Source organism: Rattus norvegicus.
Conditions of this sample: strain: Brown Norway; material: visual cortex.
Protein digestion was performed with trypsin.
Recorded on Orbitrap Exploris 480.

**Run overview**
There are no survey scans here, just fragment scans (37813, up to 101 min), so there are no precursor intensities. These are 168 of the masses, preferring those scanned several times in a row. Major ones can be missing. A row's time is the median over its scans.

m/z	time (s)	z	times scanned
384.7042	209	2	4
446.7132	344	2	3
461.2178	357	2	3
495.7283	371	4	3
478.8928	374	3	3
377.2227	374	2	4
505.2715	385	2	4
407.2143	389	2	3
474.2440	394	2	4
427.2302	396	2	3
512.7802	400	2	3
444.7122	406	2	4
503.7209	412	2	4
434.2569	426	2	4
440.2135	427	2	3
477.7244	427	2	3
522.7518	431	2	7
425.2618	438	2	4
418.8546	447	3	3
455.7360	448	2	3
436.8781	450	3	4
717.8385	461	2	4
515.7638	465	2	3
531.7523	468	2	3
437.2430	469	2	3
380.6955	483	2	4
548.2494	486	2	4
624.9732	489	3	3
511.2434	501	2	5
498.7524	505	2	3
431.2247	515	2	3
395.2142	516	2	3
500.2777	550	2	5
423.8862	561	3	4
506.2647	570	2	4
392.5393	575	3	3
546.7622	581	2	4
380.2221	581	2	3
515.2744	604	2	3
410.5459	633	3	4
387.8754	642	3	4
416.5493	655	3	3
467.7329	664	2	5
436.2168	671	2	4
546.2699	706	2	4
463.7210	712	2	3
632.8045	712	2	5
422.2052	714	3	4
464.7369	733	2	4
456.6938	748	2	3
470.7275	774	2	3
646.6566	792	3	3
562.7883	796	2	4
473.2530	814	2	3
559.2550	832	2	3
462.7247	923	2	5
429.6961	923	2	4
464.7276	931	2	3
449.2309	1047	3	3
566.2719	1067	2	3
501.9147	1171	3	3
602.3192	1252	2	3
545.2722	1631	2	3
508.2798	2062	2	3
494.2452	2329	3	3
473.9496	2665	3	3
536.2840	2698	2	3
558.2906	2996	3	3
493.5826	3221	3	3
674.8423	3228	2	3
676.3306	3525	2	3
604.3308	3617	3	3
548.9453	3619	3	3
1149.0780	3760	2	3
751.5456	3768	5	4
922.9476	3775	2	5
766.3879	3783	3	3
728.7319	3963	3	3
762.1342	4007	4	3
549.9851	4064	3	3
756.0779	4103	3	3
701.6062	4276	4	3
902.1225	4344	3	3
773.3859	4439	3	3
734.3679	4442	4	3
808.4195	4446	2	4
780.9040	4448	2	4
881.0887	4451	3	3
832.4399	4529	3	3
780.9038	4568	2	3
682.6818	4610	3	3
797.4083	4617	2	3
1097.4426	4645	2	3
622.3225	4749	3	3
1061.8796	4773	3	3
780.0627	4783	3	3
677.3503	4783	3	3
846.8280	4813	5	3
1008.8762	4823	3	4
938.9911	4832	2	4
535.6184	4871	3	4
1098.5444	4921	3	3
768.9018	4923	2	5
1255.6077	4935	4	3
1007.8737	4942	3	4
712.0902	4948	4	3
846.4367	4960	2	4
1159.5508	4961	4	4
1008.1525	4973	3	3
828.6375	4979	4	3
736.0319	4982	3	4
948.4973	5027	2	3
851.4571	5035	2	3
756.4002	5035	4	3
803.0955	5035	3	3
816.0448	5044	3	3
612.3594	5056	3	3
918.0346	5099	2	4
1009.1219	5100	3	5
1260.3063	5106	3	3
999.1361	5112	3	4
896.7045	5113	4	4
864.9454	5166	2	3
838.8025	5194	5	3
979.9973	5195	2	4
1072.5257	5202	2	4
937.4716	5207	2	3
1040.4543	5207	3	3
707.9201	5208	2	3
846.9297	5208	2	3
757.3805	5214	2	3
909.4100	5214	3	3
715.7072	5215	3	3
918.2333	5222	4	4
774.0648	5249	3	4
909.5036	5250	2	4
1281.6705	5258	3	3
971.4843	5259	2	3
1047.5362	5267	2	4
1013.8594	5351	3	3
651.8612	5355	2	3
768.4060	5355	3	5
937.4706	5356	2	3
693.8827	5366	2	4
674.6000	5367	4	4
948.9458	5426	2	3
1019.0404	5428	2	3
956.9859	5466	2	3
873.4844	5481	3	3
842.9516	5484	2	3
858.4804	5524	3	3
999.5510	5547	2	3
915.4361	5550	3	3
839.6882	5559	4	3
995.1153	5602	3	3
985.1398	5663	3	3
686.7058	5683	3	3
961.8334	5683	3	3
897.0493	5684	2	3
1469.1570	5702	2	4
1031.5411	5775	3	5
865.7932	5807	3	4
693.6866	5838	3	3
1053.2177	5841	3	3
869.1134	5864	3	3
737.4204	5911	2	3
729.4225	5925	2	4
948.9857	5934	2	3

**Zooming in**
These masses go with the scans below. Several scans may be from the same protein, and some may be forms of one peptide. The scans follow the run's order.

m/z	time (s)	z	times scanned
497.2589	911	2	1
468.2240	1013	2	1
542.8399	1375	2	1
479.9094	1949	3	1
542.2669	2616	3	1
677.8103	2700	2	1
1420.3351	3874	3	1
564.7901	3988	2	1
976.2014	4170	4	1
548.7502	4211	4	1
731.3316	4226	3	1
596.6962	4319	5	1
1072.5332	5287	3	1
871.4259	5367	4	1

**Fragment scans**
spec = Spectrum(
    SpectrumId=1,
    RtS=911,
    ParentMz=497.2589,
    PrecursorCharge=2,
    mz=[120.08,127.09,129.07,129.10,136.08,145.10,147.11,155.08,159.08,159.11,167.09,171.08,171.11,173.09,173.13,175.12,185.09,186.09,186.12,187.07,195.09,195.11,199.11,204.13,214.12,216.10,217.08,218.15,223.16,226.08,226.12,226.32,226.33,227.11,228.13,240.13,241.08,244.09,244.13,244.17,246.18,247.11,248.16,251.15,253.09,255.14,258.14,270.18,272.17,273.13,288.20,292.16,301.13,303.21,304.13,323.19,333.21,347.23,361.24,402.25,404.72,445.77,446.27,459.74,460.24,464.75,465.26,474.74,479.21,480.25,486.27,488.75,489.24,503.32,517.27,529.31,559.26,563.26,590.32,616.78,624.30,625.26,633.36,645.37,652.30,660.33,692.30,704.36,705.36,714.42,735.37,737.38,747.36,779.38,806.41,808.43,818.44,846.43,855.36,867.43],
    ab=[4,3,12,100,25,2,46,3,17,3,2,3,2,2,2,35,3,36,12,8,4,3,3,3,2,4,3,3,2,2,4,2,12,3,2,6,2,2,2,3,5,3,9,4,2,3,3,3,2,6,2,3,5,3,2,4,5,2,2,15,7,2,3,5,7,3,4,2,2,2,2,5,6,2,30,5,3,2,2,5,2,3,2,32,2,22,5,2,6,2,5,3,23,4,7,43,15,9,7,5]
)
Leading candidate: GQYKDNIR
Confidence: firm, 99%
Next best: -
Protein: Histone-lysine N-methyltransferase SETD7 (Setd7, A0A8I6A0F7)
Interpreted peaks:
mz,ion
136.08,imm Y
175.12,y1+
186.09,b2+
288.20,y2+
323.19,y5++
402.25,y3+
404.72,y6++
459.74,y7-H2O++
460.24,y7-NH3++
488.75,precursor-NH3++
517.27,y4+
645.37,y5+
808.43,y6+

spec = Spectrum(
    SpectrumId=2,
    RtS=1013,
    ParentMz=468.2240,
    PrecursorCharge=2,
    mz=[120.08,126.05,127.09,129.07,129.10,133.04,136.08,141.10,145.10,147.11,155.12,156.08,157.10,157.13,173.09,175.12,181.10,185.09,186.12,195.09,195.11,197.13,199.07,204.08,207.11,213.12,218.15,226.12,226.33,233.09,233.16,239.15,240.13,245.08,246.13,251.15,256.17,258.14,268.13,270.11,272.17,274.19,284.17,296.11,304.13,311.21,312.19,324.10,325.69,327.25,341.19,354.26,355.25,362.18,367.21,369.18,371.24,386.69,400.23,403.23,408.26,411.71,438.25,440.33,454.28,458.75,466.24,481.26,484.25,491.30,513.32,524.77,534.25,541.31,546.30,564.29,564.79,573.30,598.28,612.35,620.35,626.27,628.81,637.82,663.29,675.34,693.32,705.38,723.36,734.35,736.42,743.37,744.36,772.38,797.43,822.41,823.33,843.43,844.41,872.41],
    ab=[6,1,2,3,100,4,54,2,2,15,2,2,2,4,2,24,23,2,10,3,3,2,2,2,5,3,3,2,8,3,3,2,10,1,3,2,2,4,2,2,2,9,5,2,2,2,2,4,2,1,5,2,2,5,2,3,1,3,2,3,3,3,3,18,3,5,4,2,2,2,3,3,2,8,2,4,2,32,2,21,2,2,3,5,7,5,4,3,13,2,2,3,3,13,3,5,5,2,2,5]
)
Leading candidate: YC(cam)ASLGHK
Confidence: firm, 99%
Next best: -
Protein: Histone-lysine N-methyltransferase SETD7 (Setd7, A0A8I6A0F7)
Interpreted peaks:
mz,ion
129.10,y1-H2O+
133.04,imm C(cam)
136.08,imm Y
147.11,y1+
240.13,int. SLG-H2O
258.14,int. SLG
284.17,y2+
296.11,a2+
324.10,b2+
341.19,y3+
386.69,y7++
454.28,y4+
541.31,y5+
612.35,y6+
772.38,y7+

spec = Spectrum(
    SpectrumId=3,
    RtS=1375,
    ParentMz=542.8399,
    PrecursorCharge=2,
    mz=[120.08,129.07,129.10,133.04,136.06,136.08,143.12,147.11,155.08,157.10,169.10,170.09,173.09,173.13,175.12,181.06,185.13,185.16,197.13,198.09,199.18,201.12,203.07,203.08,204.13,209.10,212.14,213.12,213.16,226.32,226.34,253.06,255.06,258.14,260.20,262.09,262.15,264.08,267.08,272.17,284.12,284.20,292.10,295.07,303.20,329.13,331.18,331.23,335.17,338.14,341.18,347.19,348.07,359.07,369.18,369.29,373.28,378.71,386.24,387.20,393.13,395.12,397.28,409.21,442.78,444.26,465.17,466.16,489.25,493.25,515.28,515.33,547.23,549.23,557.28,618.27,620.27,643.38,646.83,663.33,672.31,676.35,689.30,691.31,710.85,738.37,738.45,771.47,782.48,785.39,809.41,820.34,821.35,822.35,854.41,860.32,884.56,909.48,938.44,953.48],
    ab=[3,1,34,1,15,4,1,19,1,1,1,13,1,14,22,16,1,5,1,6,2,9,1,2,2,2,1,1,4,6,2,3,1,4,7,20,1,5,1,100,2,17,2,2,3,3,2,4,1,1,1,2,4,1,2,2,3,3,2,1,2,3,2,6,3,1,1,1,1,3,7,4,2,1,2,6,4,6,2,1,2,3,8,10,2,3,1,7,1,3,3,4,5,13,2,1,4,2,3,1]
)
Leading candidate: SLLKKPDGVK
Confidence: good, 90%
Next best: -
Protein: Calcium/calmodulin-dependent protein kinase type II subunit delta (Camk2d, P15791)
Interpreted peaks:
mz,ion
129.10,y1-H2O+
147.11,y1+
173.13,a2+
201.12,b2+
258.14,y5++
303.20,y3+
386.24,y7++
442.78,y8++
515.28,y5+
643.38,y6+
771.47,y7+
782.48,b7+
884.56,y8+

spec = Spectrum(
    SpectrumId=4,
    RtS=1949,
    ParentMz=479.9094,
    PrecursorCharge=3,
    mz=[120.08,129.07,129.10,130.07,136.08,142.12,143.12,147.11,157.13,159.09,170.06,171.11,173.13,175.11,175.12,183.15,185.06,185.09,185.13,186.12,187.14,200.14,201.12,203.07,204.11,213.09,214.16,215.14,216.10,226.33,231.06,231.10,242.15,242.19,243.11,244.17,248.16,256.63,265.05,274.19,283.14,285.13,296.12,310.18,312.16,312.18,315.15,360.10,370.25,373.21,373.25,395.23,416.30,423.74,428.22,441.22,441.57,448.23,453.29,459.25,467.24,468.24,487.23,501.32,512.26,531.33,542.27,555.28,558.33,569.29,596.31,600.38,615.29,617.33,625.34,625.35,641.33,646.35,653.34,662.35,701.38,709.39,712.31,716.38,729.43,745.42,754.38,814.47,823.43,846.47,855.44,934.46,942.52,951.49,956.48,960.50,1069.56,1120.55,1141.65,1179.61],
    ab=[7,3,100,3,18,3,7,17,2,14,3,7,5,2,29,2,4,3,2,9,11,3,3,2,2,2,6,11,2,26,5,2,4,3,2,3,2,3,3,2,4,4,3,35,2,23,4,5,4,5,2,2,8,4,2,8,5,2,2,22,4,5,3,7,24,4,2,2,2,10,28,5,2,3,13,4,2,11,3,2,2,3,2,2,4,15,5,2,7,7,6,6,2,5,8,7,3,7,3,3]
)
Leading candidate: DGKWQNIHFHR
Confidence: firm, 99%
Next best: -
Protein: Calcium/calmodulin-dependent protein kinase type II subunit delta (Camk2d, P15791)
Interpreted peaks:
mz,ion
120.08,imm F
159.09,imm W
175.12,y1+
283.14,b3-H2O+
312.18,y2+
441.57,y10+++
459.25,y3+
487.23,b4+
542.27,int. WQNI
569.29,y8++
596.31,y4+
615.29,b5+
653.34,y10-NH3++
709.39,y5+
712.31,b6-NH3+
823.43,y6+
934.46,y7-NH3+
951.49,y7+
1120.55,y8-NH3+
Another precursor seems to contribute: LKQITTELAEHR/3 at m/z 480.27, with b2+ 242.19, b3+ 370.25, y3+ 441.22, y4+ 512.26, y5+ 625.34, y6+ 754.38, b7+ 814.47, y7+ 855.44, y8+ 956.48, y9+ 1069.56

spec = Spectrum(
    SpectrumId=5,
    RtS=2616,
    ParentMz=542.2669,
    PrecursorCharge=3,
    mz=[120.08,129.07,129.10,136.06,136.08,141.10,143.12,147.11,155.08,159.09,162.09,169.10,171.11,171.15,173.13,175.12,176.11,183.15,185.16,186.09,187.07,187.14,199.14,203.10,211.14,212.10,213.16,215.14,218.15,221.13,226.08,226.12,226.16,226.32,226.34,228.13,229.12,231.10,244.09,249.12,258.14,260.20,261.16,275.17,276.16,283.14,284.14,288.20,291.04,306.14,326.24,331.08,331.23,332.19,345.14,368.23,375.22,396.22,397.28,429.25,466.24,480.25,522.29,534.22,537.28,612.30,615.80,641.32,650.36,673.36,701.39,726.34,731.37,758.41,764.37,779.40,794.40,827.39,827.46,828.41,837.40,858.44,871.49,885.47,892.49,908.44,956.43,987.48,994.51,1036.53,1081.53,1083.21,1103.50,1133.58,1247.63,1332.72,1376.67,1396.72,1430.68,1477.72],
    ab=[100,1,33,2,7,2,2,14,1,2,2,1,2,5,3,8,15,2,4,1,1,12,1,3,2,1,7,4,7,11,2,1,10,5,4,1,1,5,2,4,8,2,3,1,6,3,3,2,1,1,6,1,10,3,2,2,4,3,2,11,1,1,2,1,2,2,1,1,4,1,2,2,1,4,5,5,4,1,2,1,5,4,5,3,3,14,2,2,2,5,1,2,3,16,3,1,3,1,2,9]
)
Leading candidate: FTENPKAADEFVEK
Confidence: firm, 99%
Next best: -
Protein: Hydroxyacyl-coenzyme A dehydrogenase, mitochondrial (Hadh, Q9WVK7)
Interpreted peaks:
mz,ion
120.08,imm F
129.10,y1-H2O+
147.11,y1+
187.07,int. AD
203.10,int. TE-CO
212.10,int. NP
221.13,a2+
226.08,int. EN-H2O
226.16,int. PK
229.12,int. VE
231.10,int. TE
244.09,int. EN
249.12,b2+
258.14,y2-H2O+
276.16,y2+
345.14,int. TEN
368.23,int. PKAA
375.22,y3+
522.29,y4+
612.30,int. PKAADE
615.80,y11-NH3++
837.40,y7+
908.44,y8+
1036.53,y9+
1103.50,b10+
1133.58,y10+
1247.63,y11+
1376.67,y12+
1477.72,y13+
Another precursor seems to contribute: QVAGTM(ox)KLELAQYR/3 at m/z 541.96, with y1+ 175.12, b2+ 228.13, y3+ 466.24, y4+ 537.28, y5+ 650.36, y6+ 779.40, y7+ 892.49, y12+ 1396.72

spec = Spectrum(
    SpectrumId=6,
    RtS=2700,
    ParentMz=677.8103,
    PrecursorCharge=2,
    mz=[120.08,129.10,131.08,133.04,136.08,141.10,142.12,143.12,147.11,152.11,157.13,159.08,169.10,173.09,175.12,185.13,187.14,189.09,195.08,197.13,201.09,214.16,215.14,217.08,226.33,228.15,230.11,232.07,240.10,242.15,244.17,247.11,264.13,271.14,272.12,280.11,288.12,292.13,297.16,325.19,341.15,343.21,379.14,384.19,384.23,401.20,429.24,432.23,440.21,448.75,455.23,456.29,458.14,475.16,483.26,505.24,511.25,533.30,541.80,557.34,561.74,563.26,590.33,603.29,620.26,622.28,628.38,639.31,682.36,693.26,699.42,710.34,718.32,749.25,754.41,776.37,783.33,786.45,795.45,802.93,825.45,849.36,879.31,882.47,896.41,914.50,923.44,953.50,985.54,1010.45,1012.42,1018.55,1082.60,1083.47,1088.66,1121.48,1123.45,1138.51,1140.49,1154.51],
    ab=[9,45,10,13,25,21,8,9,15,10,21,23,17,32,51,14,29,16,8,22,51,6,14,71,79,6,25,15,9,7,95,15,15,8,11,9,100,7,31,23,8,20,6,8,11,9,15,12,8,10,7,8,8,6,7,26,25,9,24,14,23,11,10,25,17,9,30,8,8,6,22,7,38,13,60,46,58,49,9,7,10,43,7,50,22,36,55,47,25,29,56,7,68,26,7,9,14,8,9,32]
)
Leading candidate: LTQYMDGNGMPK
Confidence: firm, 99%
Next best: -
Protein: Calcium/calmodulin-dependent protein kinase type II subunit delta (Camk2d, P15791)
Interpreted peaks:
mz,ion
129.10,y1-H2O+
136.08,imm Y
147.11,y1+
187.14,a2+
197.13,b2-H2O+
215.14,b2+
244.17,y2+
325.19,b3-H2O+
432.23,y4+
561.74,y10-H2O++
603.29,y6+
718.32,y7+
849.36,y8+
1012.42,y9+
1123.45,y10-NH3+
1140.49,y10+
Another precursor seems to contribute: SALPAQSAATLPAR/2 at m/z 677.38, with b2+ 159.08, y1+ 175.12, y3+ 343.21, y4+ 456.29, y5+ 557.34, y6+ 628.38, y7+ 699.42, y8+ 786.45, y9+ 914.50, y10+ 985.54, y11+ 1082.60

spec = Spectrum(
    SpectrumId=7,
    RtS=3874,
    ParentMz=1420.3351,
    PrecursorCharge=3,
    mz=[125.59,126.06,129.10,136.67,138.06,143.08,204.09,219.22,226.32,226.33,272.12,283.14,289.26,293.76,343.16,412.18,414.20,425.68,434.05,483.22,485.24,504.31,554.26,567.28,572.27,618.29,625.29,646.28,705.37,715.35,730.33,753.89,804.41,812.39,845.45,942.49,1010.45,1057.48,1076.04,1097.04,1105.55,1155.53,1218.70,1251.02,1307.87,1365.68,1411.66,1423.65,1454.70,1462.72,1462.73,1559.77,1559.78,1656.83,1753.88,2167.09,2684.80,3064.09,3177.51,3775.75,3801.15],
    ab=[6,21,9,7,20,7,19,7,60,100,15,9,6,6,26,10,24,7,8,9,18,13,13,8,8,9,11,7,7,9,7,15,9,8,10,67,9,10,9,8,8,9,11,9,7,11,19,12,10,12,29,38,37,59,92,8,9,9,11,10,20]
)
Leading candidate: AAEAAASAYYNPGNPHNVYMPTSQPPPPPYYPPEDKKTQ
Confidence: good, 90%
Next best: -
Protein: WW domain-binding protein 2 (Wbp2, Q8R478)
Interpreted peaks:
mz,ion
143.08,b2+
272.12,b3+
343.16,b4+
414.20,b5+
485.24,b6+
504.31,y4+
554.26,b7-H2O+
567.28,int. PPEDK
572.27,b7+
618.29,int. PPPYY
625.29,b8-H2O+
715.35,int. PPPPYY
845.45,y7+
942.49,y8+
1105.55,y9+
1365.68,y11+
1454.70,y25++
1462.72,y12+
1559.77,y13+
1656.83,y14+
1753.88,y15+
2167.09,y19+

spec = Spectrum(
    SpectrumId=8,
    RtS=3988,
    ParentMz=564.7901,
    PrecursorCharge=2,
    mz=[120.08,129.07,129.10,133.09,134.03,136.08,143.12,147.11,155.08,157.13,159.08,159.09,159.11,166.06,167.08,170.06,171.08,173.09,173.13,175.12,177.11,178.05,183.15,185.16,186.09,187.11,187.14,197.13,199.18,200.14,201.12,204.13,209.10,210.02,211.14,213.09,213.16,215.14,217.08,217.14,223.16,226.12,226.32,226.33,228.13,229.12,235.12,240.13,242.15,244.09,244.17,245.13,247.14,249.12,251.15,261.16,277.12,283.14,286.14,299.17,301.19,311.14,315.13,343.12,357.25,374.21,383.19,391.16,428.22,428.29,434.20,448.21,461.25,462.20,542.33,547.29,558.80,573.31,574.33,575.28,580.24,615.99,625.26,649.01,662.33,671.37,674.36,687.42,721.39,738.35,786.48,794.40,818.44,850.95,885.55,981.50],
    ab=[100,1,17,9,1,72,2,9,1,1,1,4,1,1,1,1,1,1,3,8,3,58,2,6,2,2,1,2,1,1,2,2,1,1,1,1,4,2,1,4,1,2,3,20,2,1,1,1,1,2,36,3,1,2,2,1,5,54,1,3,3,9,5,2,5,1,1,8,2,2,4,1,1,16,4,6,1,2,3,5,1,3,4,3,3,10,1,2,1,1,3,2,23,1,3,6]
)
Leading candidate: FYFENALPK
Confidence: firm, 99%
Next best: -
Protein: Calcium/calmodulin-dependent protein kinase type II subunit delta (Camk2d, P15791)
Interpreted peaks:
mz,ion
120.08,imm F
129.10,y1-H2O+
136.08,imm Y
147.11,y1+
183.15,int. LP-CO
186.09,int. NA
211.14,int. LP
244.09,int. EN
244.17,y2+
249.12,int. FE-CO
277.12,int. FE
283.14,a2+
299.17,int. NAL
311.14,b2+
315.13,int. ENA
357.25,y3+
391.16,int. FEN
428.22,int. ENAL
428.29,y4+
462.20,int. FENA
542.33,y5+
671.37,y6+
818.44,y7+
981.50,y8+

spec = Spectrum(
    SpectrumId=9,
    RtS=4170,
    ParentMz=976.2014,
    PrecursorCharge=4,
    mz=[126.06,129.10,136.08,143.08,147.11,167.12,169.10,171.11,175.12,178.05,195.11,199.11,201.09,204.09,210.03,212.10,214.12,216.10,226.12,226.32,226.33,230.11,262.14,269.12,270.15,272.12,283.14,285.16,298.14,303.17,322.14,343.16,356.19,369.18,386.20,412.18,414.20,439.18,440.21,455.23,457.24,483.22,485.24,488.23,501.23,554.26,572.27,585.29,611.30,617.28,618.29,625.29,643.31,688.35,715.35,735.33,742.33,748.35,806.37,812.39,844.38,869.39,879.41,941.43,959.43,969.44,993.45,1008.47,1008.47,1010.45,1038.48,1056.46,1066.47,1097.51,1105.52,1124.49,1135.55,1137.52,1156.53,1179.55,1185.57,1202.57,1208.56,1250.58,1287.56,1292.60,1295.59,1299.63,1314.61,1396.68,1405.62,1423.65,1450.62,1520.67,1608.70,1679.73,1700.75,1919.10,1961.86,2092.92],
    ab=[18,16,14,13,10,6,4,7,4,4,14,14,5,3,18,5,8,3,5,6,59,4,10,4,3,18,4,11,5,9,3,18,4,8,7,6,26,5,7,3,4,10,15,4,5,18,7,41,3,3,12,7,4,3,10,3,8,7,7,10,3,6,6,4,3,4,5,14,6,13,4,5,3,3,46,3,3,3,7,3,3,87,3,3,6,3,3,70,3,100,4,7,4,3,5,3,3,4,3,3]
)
Compared with scan 7, this peptide measures about 357.21 Da lighter. Recurring here: scan 7's b2+, b3+, b4+, b5+, b6+ and b7+. Shifted by that mass: that scan's y4+ to 147.11 (y1+ here), y7+ to 488.23 (y4+ here), y8+ to 585.29 (y5+ here), y9+ to 748.35 (y6+ here), y11+ to 1008.47 (y8+ here).
Leading candidate: AAEAAASAYYNPGNPHNVYMPTSQPPPPPYYPPEDK
Confidence: firm, 99%
Next best: -
Protein: WW domain-binding protein 2 (Wbp2, Q8R478)
Interpreted peaks:
mz,ion
129.10,y1-H2O+
136.08,imm Y
143.08,b2+
147.11,y1+
167.12,int. PP-CO
171.11,int. PT-CO
195.11,int. PP
199.11,int. PT
201.09,int. AE
212.10,int. NP
214.12,int. NV
216.10,int. SQ
226.12,int. QP
230.11,int. AAS
262.14,y2+
269.12,int. NPG
272.12,b3+
322.14,int. SAY
343.16,b4+
386.20,a5+
414.20,b5+
439.18,int. PPED
455.23,int. PPPY
457.24,a6+
485.24,b6+
488.23,y4+
554.26,b7-H2O+
572.27,b7+
585.29,y5+
611.30,int. PHNVY
617.28,int. PGNPHN
618.29,int. PPPYY
625.29,b8-H2O+
643.31,b8+
715.35,int. PPPPYY
742.33,int. PHNVYM
748.35,y6+
806.37,b9+
941.43,a10+
969.44,b10+
1008.47,y8+
1105.52,y9+
1202.57,y10+
1299.63,y11+
1396.68,y12+
2092.92,b20+

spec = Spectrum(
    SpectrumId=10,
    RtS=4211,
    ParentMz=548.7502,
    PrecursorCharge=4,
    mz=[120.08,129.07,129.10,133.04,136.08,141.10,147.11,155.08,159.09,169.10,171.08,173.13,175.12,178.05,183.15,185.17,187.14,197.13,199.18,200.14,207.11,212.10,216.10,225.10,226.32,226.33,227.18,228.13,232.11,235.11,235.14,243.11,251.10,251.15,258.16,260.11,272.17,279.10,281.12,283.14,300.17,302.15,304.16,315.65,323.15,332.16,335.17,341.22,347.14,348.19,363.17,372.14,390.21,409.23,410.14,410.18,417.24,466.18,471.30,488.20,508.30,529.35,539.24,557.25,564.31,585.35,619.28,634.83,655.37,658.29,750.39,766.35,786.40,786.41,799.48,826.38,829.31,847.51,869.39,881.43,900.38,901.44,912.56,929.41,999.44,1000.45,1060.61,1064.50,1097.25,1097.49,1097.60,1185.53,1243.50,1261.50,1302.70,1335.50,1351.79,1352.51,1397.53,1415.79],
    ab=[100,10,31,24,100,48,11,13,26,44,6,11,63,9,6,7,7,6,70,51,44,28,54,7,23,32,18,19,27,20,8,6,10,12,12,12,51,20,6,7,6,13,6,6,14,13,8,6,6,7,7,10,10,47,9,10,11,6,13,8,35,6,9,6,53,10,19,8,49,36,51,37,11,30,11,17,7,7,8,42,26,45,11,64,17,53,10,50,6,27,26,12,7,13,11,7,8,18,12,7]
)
Leading candidate: ANHSFTPNC(cam)VYDMFVHPR
Confidence: firm, 99%
Next best: -
Protein: Histone-lysine N-methyltransferase SETD7 (Setd7, A0A8I6A0F7)
Interpreted peaks:
mz,ion
120.08,imm F
133.04,imm C(cam)
136.08,imm Y
175.12,y1+
272.17,y2+
323.15,b3+
372.14,int. PNC(cam)
409.23,y3+
410.14,int. YDM
410.18,b4+
508.30,y4+
539.24,b5-H2O+
557.25,b5+
655.37,y5+
658.29,b6+
786.41,y6+
869.39,b8+
901.44,y7+
1064.50,y8+
Another precursor seems to contribute: TNMWFLER/2 at m/z 548.77, with b2+ 216.10, y2+ 304.16, b3+ 347.14, y3+ 417.24, y4+ 564.31, y5+ 750.39, y6+ 881.43

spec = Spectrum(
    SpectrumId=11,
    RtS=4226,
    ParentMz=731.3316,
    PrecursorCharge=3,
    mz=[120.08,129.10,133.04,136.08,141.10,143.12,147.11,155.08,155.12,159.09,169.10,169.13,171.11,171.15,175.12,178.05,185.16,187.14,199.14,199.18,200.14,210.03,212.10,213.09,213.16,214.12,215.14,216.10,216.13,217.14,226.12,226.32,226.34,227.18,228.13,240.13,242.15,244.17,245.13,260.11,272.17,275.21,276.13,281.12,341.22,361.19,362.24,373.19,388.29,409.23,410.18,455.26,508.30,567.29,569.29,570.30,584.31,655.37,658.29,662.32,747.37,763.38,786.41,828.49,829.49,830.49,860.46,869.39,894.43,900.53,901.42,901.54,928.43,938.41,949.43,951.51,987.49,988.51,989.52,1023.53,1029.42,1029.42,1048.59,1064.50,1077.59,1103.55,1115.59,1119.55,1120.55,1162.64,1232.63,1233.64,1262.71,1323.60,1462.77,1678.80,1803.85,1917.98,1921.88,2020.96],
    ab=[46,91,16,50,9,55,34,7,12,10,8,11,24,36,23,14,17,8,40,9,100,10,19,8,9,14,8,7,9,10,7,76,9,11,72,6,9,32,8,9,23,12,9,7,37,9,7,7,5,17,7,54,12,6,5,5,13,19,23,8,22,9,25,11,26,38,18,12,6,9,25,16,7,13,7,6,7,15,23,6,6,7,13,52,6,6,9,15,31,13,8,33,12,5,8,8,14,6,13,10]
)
Same neutral mass as scan 10, in a different charge state and at about the same time. The peaks in common include scan 10's b8+, y1+, y2+, y3+, y4+, y5+, y6+ and y8+.
Leading candidate: ANHSFTPNC(cam)VYDMFVHPR
Confidence: firm, 99%
Next best: -
Protein: Histone-lysine N-methyltransferase SETD7 (Setd7, A0A8I6A0F7)
Interpreted peaks:
mz,ion
120.08,imm F
133.04,imm C(cam)
136.08,imm Y
175.12,y1+
272.17,y2+
409.23,y3+
410.18,b4+
508.30,y4+
655.37,y5+
658.29,b6+
786.41,y6+
869.39,b8+
1029.42,b9+
1064.50,y8+
1323.60,y10+
Another precursor seems to contribute: NILMQLYEPNPK/2 at m/z 730.38, with y1+ 147.11, b2+ 228.13, y2+ 244.17, b3+ 341.22, y4+ 455.26, y5+ 584.31, y6+ 747.37, y7+ 860.46, y8+ 988.51, y9+ 1119.55, y10+ 1232.63

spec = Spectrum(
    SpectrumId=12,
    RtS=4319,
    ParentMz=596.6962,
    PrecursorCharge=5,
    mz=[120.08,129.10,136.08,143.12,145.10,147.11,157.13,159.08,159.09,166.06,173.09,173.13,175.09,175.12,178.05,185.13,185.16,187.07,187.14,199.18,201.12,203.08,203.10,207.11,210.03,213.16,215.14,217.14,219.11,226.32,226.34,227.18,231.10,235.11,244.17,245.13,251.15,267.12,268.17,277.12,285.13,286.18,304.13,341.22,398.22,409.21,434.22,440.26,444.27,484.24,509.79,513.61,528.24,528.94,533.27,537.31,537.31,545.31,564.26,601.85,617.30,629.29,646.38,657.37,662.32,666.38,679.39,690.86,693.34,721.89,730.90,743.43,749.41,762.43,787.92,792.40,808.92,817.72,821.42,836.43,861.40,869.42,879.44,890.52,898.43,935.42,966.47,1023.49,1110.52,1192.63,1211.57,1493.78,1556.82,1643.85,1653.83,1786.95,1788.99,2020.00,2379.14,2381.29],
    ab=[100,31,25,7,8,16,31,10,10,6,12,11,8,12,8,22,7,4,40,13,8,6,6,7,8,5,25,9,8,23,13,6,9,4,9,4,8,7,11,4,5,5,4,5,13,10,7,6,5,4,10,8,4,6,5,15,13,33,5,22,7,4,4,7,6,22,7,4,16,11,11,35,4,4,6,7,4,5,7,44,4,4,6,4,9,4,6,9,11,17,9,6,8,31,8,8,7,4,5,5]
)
Leading candidate: LATLMATEEGKPHFELTSGSSVFHFDK
Confidence: firm, 99%
Next best: -
Protein: Histone-lysine N-methyltransferase SETD7 (Setd7, A0A8I6A0F7)
Interpreted peaks:
mz,ion
120.08,imm F
129.10,y1-H2O+
147.11,y1+
157.13,a2+
185.13,b2+
268.17,b3-H2O+
286.18,b3+
304.13,int. MAT
409.21,y3+
693.34,y5+
792.40,y6+
869.42,y15++
879.44,y7+
966.47,y8+
1023.49,y9+
1110.52,y10+
1211.57,y11+
2020.00,y18+
2379.14,y21+

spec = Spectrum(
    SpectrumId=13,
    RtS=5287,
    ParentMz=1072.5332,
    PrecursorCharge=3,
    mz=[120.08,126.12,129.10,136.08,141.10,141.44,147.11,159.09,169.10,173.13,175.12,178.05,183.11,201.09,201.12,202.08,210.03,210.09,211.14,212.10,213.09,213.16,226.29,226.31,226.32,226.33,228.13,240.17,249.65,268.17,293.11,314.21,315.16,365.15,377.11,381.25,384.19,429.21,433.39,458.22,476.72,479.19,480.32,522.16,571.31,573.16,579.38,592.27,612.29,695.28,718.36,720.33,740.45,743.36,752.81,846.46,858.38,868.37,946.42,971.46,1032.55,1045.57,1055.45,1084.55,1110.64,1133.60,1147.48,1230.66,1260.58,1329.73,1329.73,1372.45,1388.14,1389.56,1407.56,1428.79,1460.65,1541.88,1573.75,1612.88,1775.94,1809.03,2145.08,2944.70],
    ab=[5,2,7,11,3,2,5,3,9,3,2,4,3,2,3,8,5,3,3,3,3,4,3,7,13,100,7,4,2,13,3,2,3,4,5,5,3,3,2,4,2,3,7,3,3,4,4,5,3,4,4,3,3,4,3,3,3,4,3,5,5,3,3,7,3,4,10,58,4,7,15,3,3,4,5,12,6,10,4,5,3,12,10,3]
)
Leading candidate: INSNYEFC(cam)DTYPAVIVVPTSVKDDDLLK
Confidence: firm, 99%
Next best: -
Protein: phosphatidylinositol-3,5-bisphosphate 3-phosphatase (Mtmr1, A0A8I5Y1D5)
Interpreted peaks:
mz,ion
120.08,imm F
129.10,y1-H2O+
136.08,imm Y
147.11,y1+
228.13,b2+
268.17,int. PAV
315.16,b3+
365.15,int. SNY
377.11,int. C(cam)DT
381.25,int. PAVI
429.21,b4+
479.19,int. NSNY
480.32,int. PAVIV
579.38,int. PAVIVV
592.27,b5+
718.36,y6+
846.46,y7+
868.37,b7+
1032.55,y9+
1133.60,y10+
1230.66,y11+
1329.73,y12+
1407.56,b11+
1428.79,y13+
1541.88,y14+
1809.03,y17+
Another precursor seems to contribute: VTEQLIEAISNGDFESYTK/2 at m/z 1072.52, with b2+ 201.12, b4+ 458.22, b5+ 571.31, y8+ 946.42, y10+ 1147.48, y11+ 1260.58, y13+ 1460.65

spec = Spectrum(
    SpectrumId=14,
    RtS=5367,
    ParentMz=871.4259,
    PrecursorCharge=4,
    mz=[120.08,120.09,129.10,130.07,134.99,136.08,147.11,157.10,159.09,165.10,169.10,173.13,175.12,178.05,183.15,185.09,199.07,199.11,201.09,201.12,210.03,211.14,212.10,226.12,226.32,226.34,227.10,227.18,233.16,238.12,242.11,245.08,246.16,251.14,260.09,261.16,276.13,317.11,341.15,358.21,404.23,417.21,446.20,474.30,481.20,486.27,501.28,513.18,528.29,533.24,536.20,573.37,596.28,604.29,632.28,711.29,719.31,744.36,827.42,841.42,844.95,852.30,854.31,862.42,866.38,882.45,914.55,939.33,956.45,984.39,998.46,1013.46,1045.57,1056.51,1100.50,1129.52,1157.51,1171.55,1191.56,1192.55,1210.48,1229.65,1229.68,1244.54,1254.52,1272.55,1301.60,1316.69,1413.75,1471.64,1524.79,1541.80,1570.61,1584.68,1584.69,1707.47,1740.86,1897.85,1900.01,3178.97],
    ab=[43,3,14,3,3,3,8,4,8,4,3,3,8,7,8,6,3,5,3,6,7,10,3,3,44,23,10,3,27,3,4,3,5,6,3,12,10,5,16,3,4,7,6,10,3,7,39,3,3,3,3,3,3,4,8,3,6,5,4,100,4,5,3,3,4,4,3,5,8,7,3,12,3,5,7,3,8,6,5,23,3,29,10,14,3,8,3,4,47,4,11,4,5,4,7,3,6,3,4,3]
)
Leading candidate: FILDGWHEMDPENPLFQPSPSMNNLVAQKK
Confidence: firm, 99%
Next best: -
Protein: Hydroxyacyl-coenzyme A dehydrogenase, mitochondrial (Hadh, Q9WVK7)
Interpreted peaks:
mz,ion
120.08,imm F
129.10,y1-H2O+
147.11,y1+
159.09,imm W
233.16,a2+
261.16,b2+
341.15,int. PEN
358.21,int. PLF
474.30,y4+
486.27,int. PLFQ
513.18,int. HEMD
528.29,b5-H2O+
573.37,y5+
844.95,y15++
914.55,y8+
998.46,b8+
1045.57,y9+
1129.52,b9+
1229.68,y11+
1244.54,b10+
1316.69,y12+
1413.75,y13+
1524.79,y14-NH3+
1541.80,y14+
1584.68,b13+

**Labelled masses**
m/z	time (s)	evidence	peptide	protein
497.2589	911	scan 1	GQYKDNIR	Setd7
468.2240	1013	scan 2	YC(cam)ASLGHK	Setd7
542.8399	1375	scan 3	SLLKKPDGVK	Camk2d
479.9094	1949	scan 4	DGKWQNIHFHR	Camk2d
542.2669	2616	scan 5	FTENPKAADEFVEK	Hadh
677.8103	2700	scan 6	LTQYMDGNGMPK	Camk2d
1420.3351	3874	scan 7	AAEAAASAYYNPGNPHNVYMPTSQPPPPPYYPPEDKKTQ	Wbp2
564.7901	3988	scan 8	FYFENALPK	Camk2d
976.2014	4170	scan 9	AAEAAASAYYNPGNPHNVYMPTSQPPPPPYYPPEDK	Wbp2
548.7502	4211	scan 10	ANHSFTPNC(cam)VYDMFVHPR	Setd7
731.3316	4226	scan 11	ANHSFTPNC(cam)VYDMFVHPR	Setd7
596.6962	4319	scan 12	LATLMATEEGKPHFELTSGSSVFHFDK	Setd7
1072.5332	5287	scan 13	INSNYEFC(cam)DTYPAVIVVPTSVKDDDLLK	Mtmr1
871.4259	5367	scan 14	FILDGWHEMDPENPLFQPSPSMNNLVAQKK	Hadh

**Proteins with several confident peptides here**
- Scans 1, 2, 10, 11 and 12: 4 peptides of Histone-lysine N-methyltransferase SETD7 (Setd7, A0A8I6A0F7). These scans cover residues 109-116, 170-196 and 288-313 of its 367 residues.
- Scans 3, 4, 6 and 8: 4 peptides of Calcium/calmodulin-dependent protein kinase type II subunit delta (Camk2d, P15791). These scans cover residues 319-328, 431-439, 468-479 and 493-503 of its 533 residues.
- Scans 5 and 14: 2 peptides of Hydroxyacyl-coenzyme A dehydrogenase, mitochondrial (Hadh, Q9WVK7). These scans cover residues 82-95 and 272-301 of its 314 residues.
- Scans 7 and 9: 2 peptides of WW domain-binding protein 2 (Wbp2, Q8R478). These scans cover residues 224-262 of its 262 residues.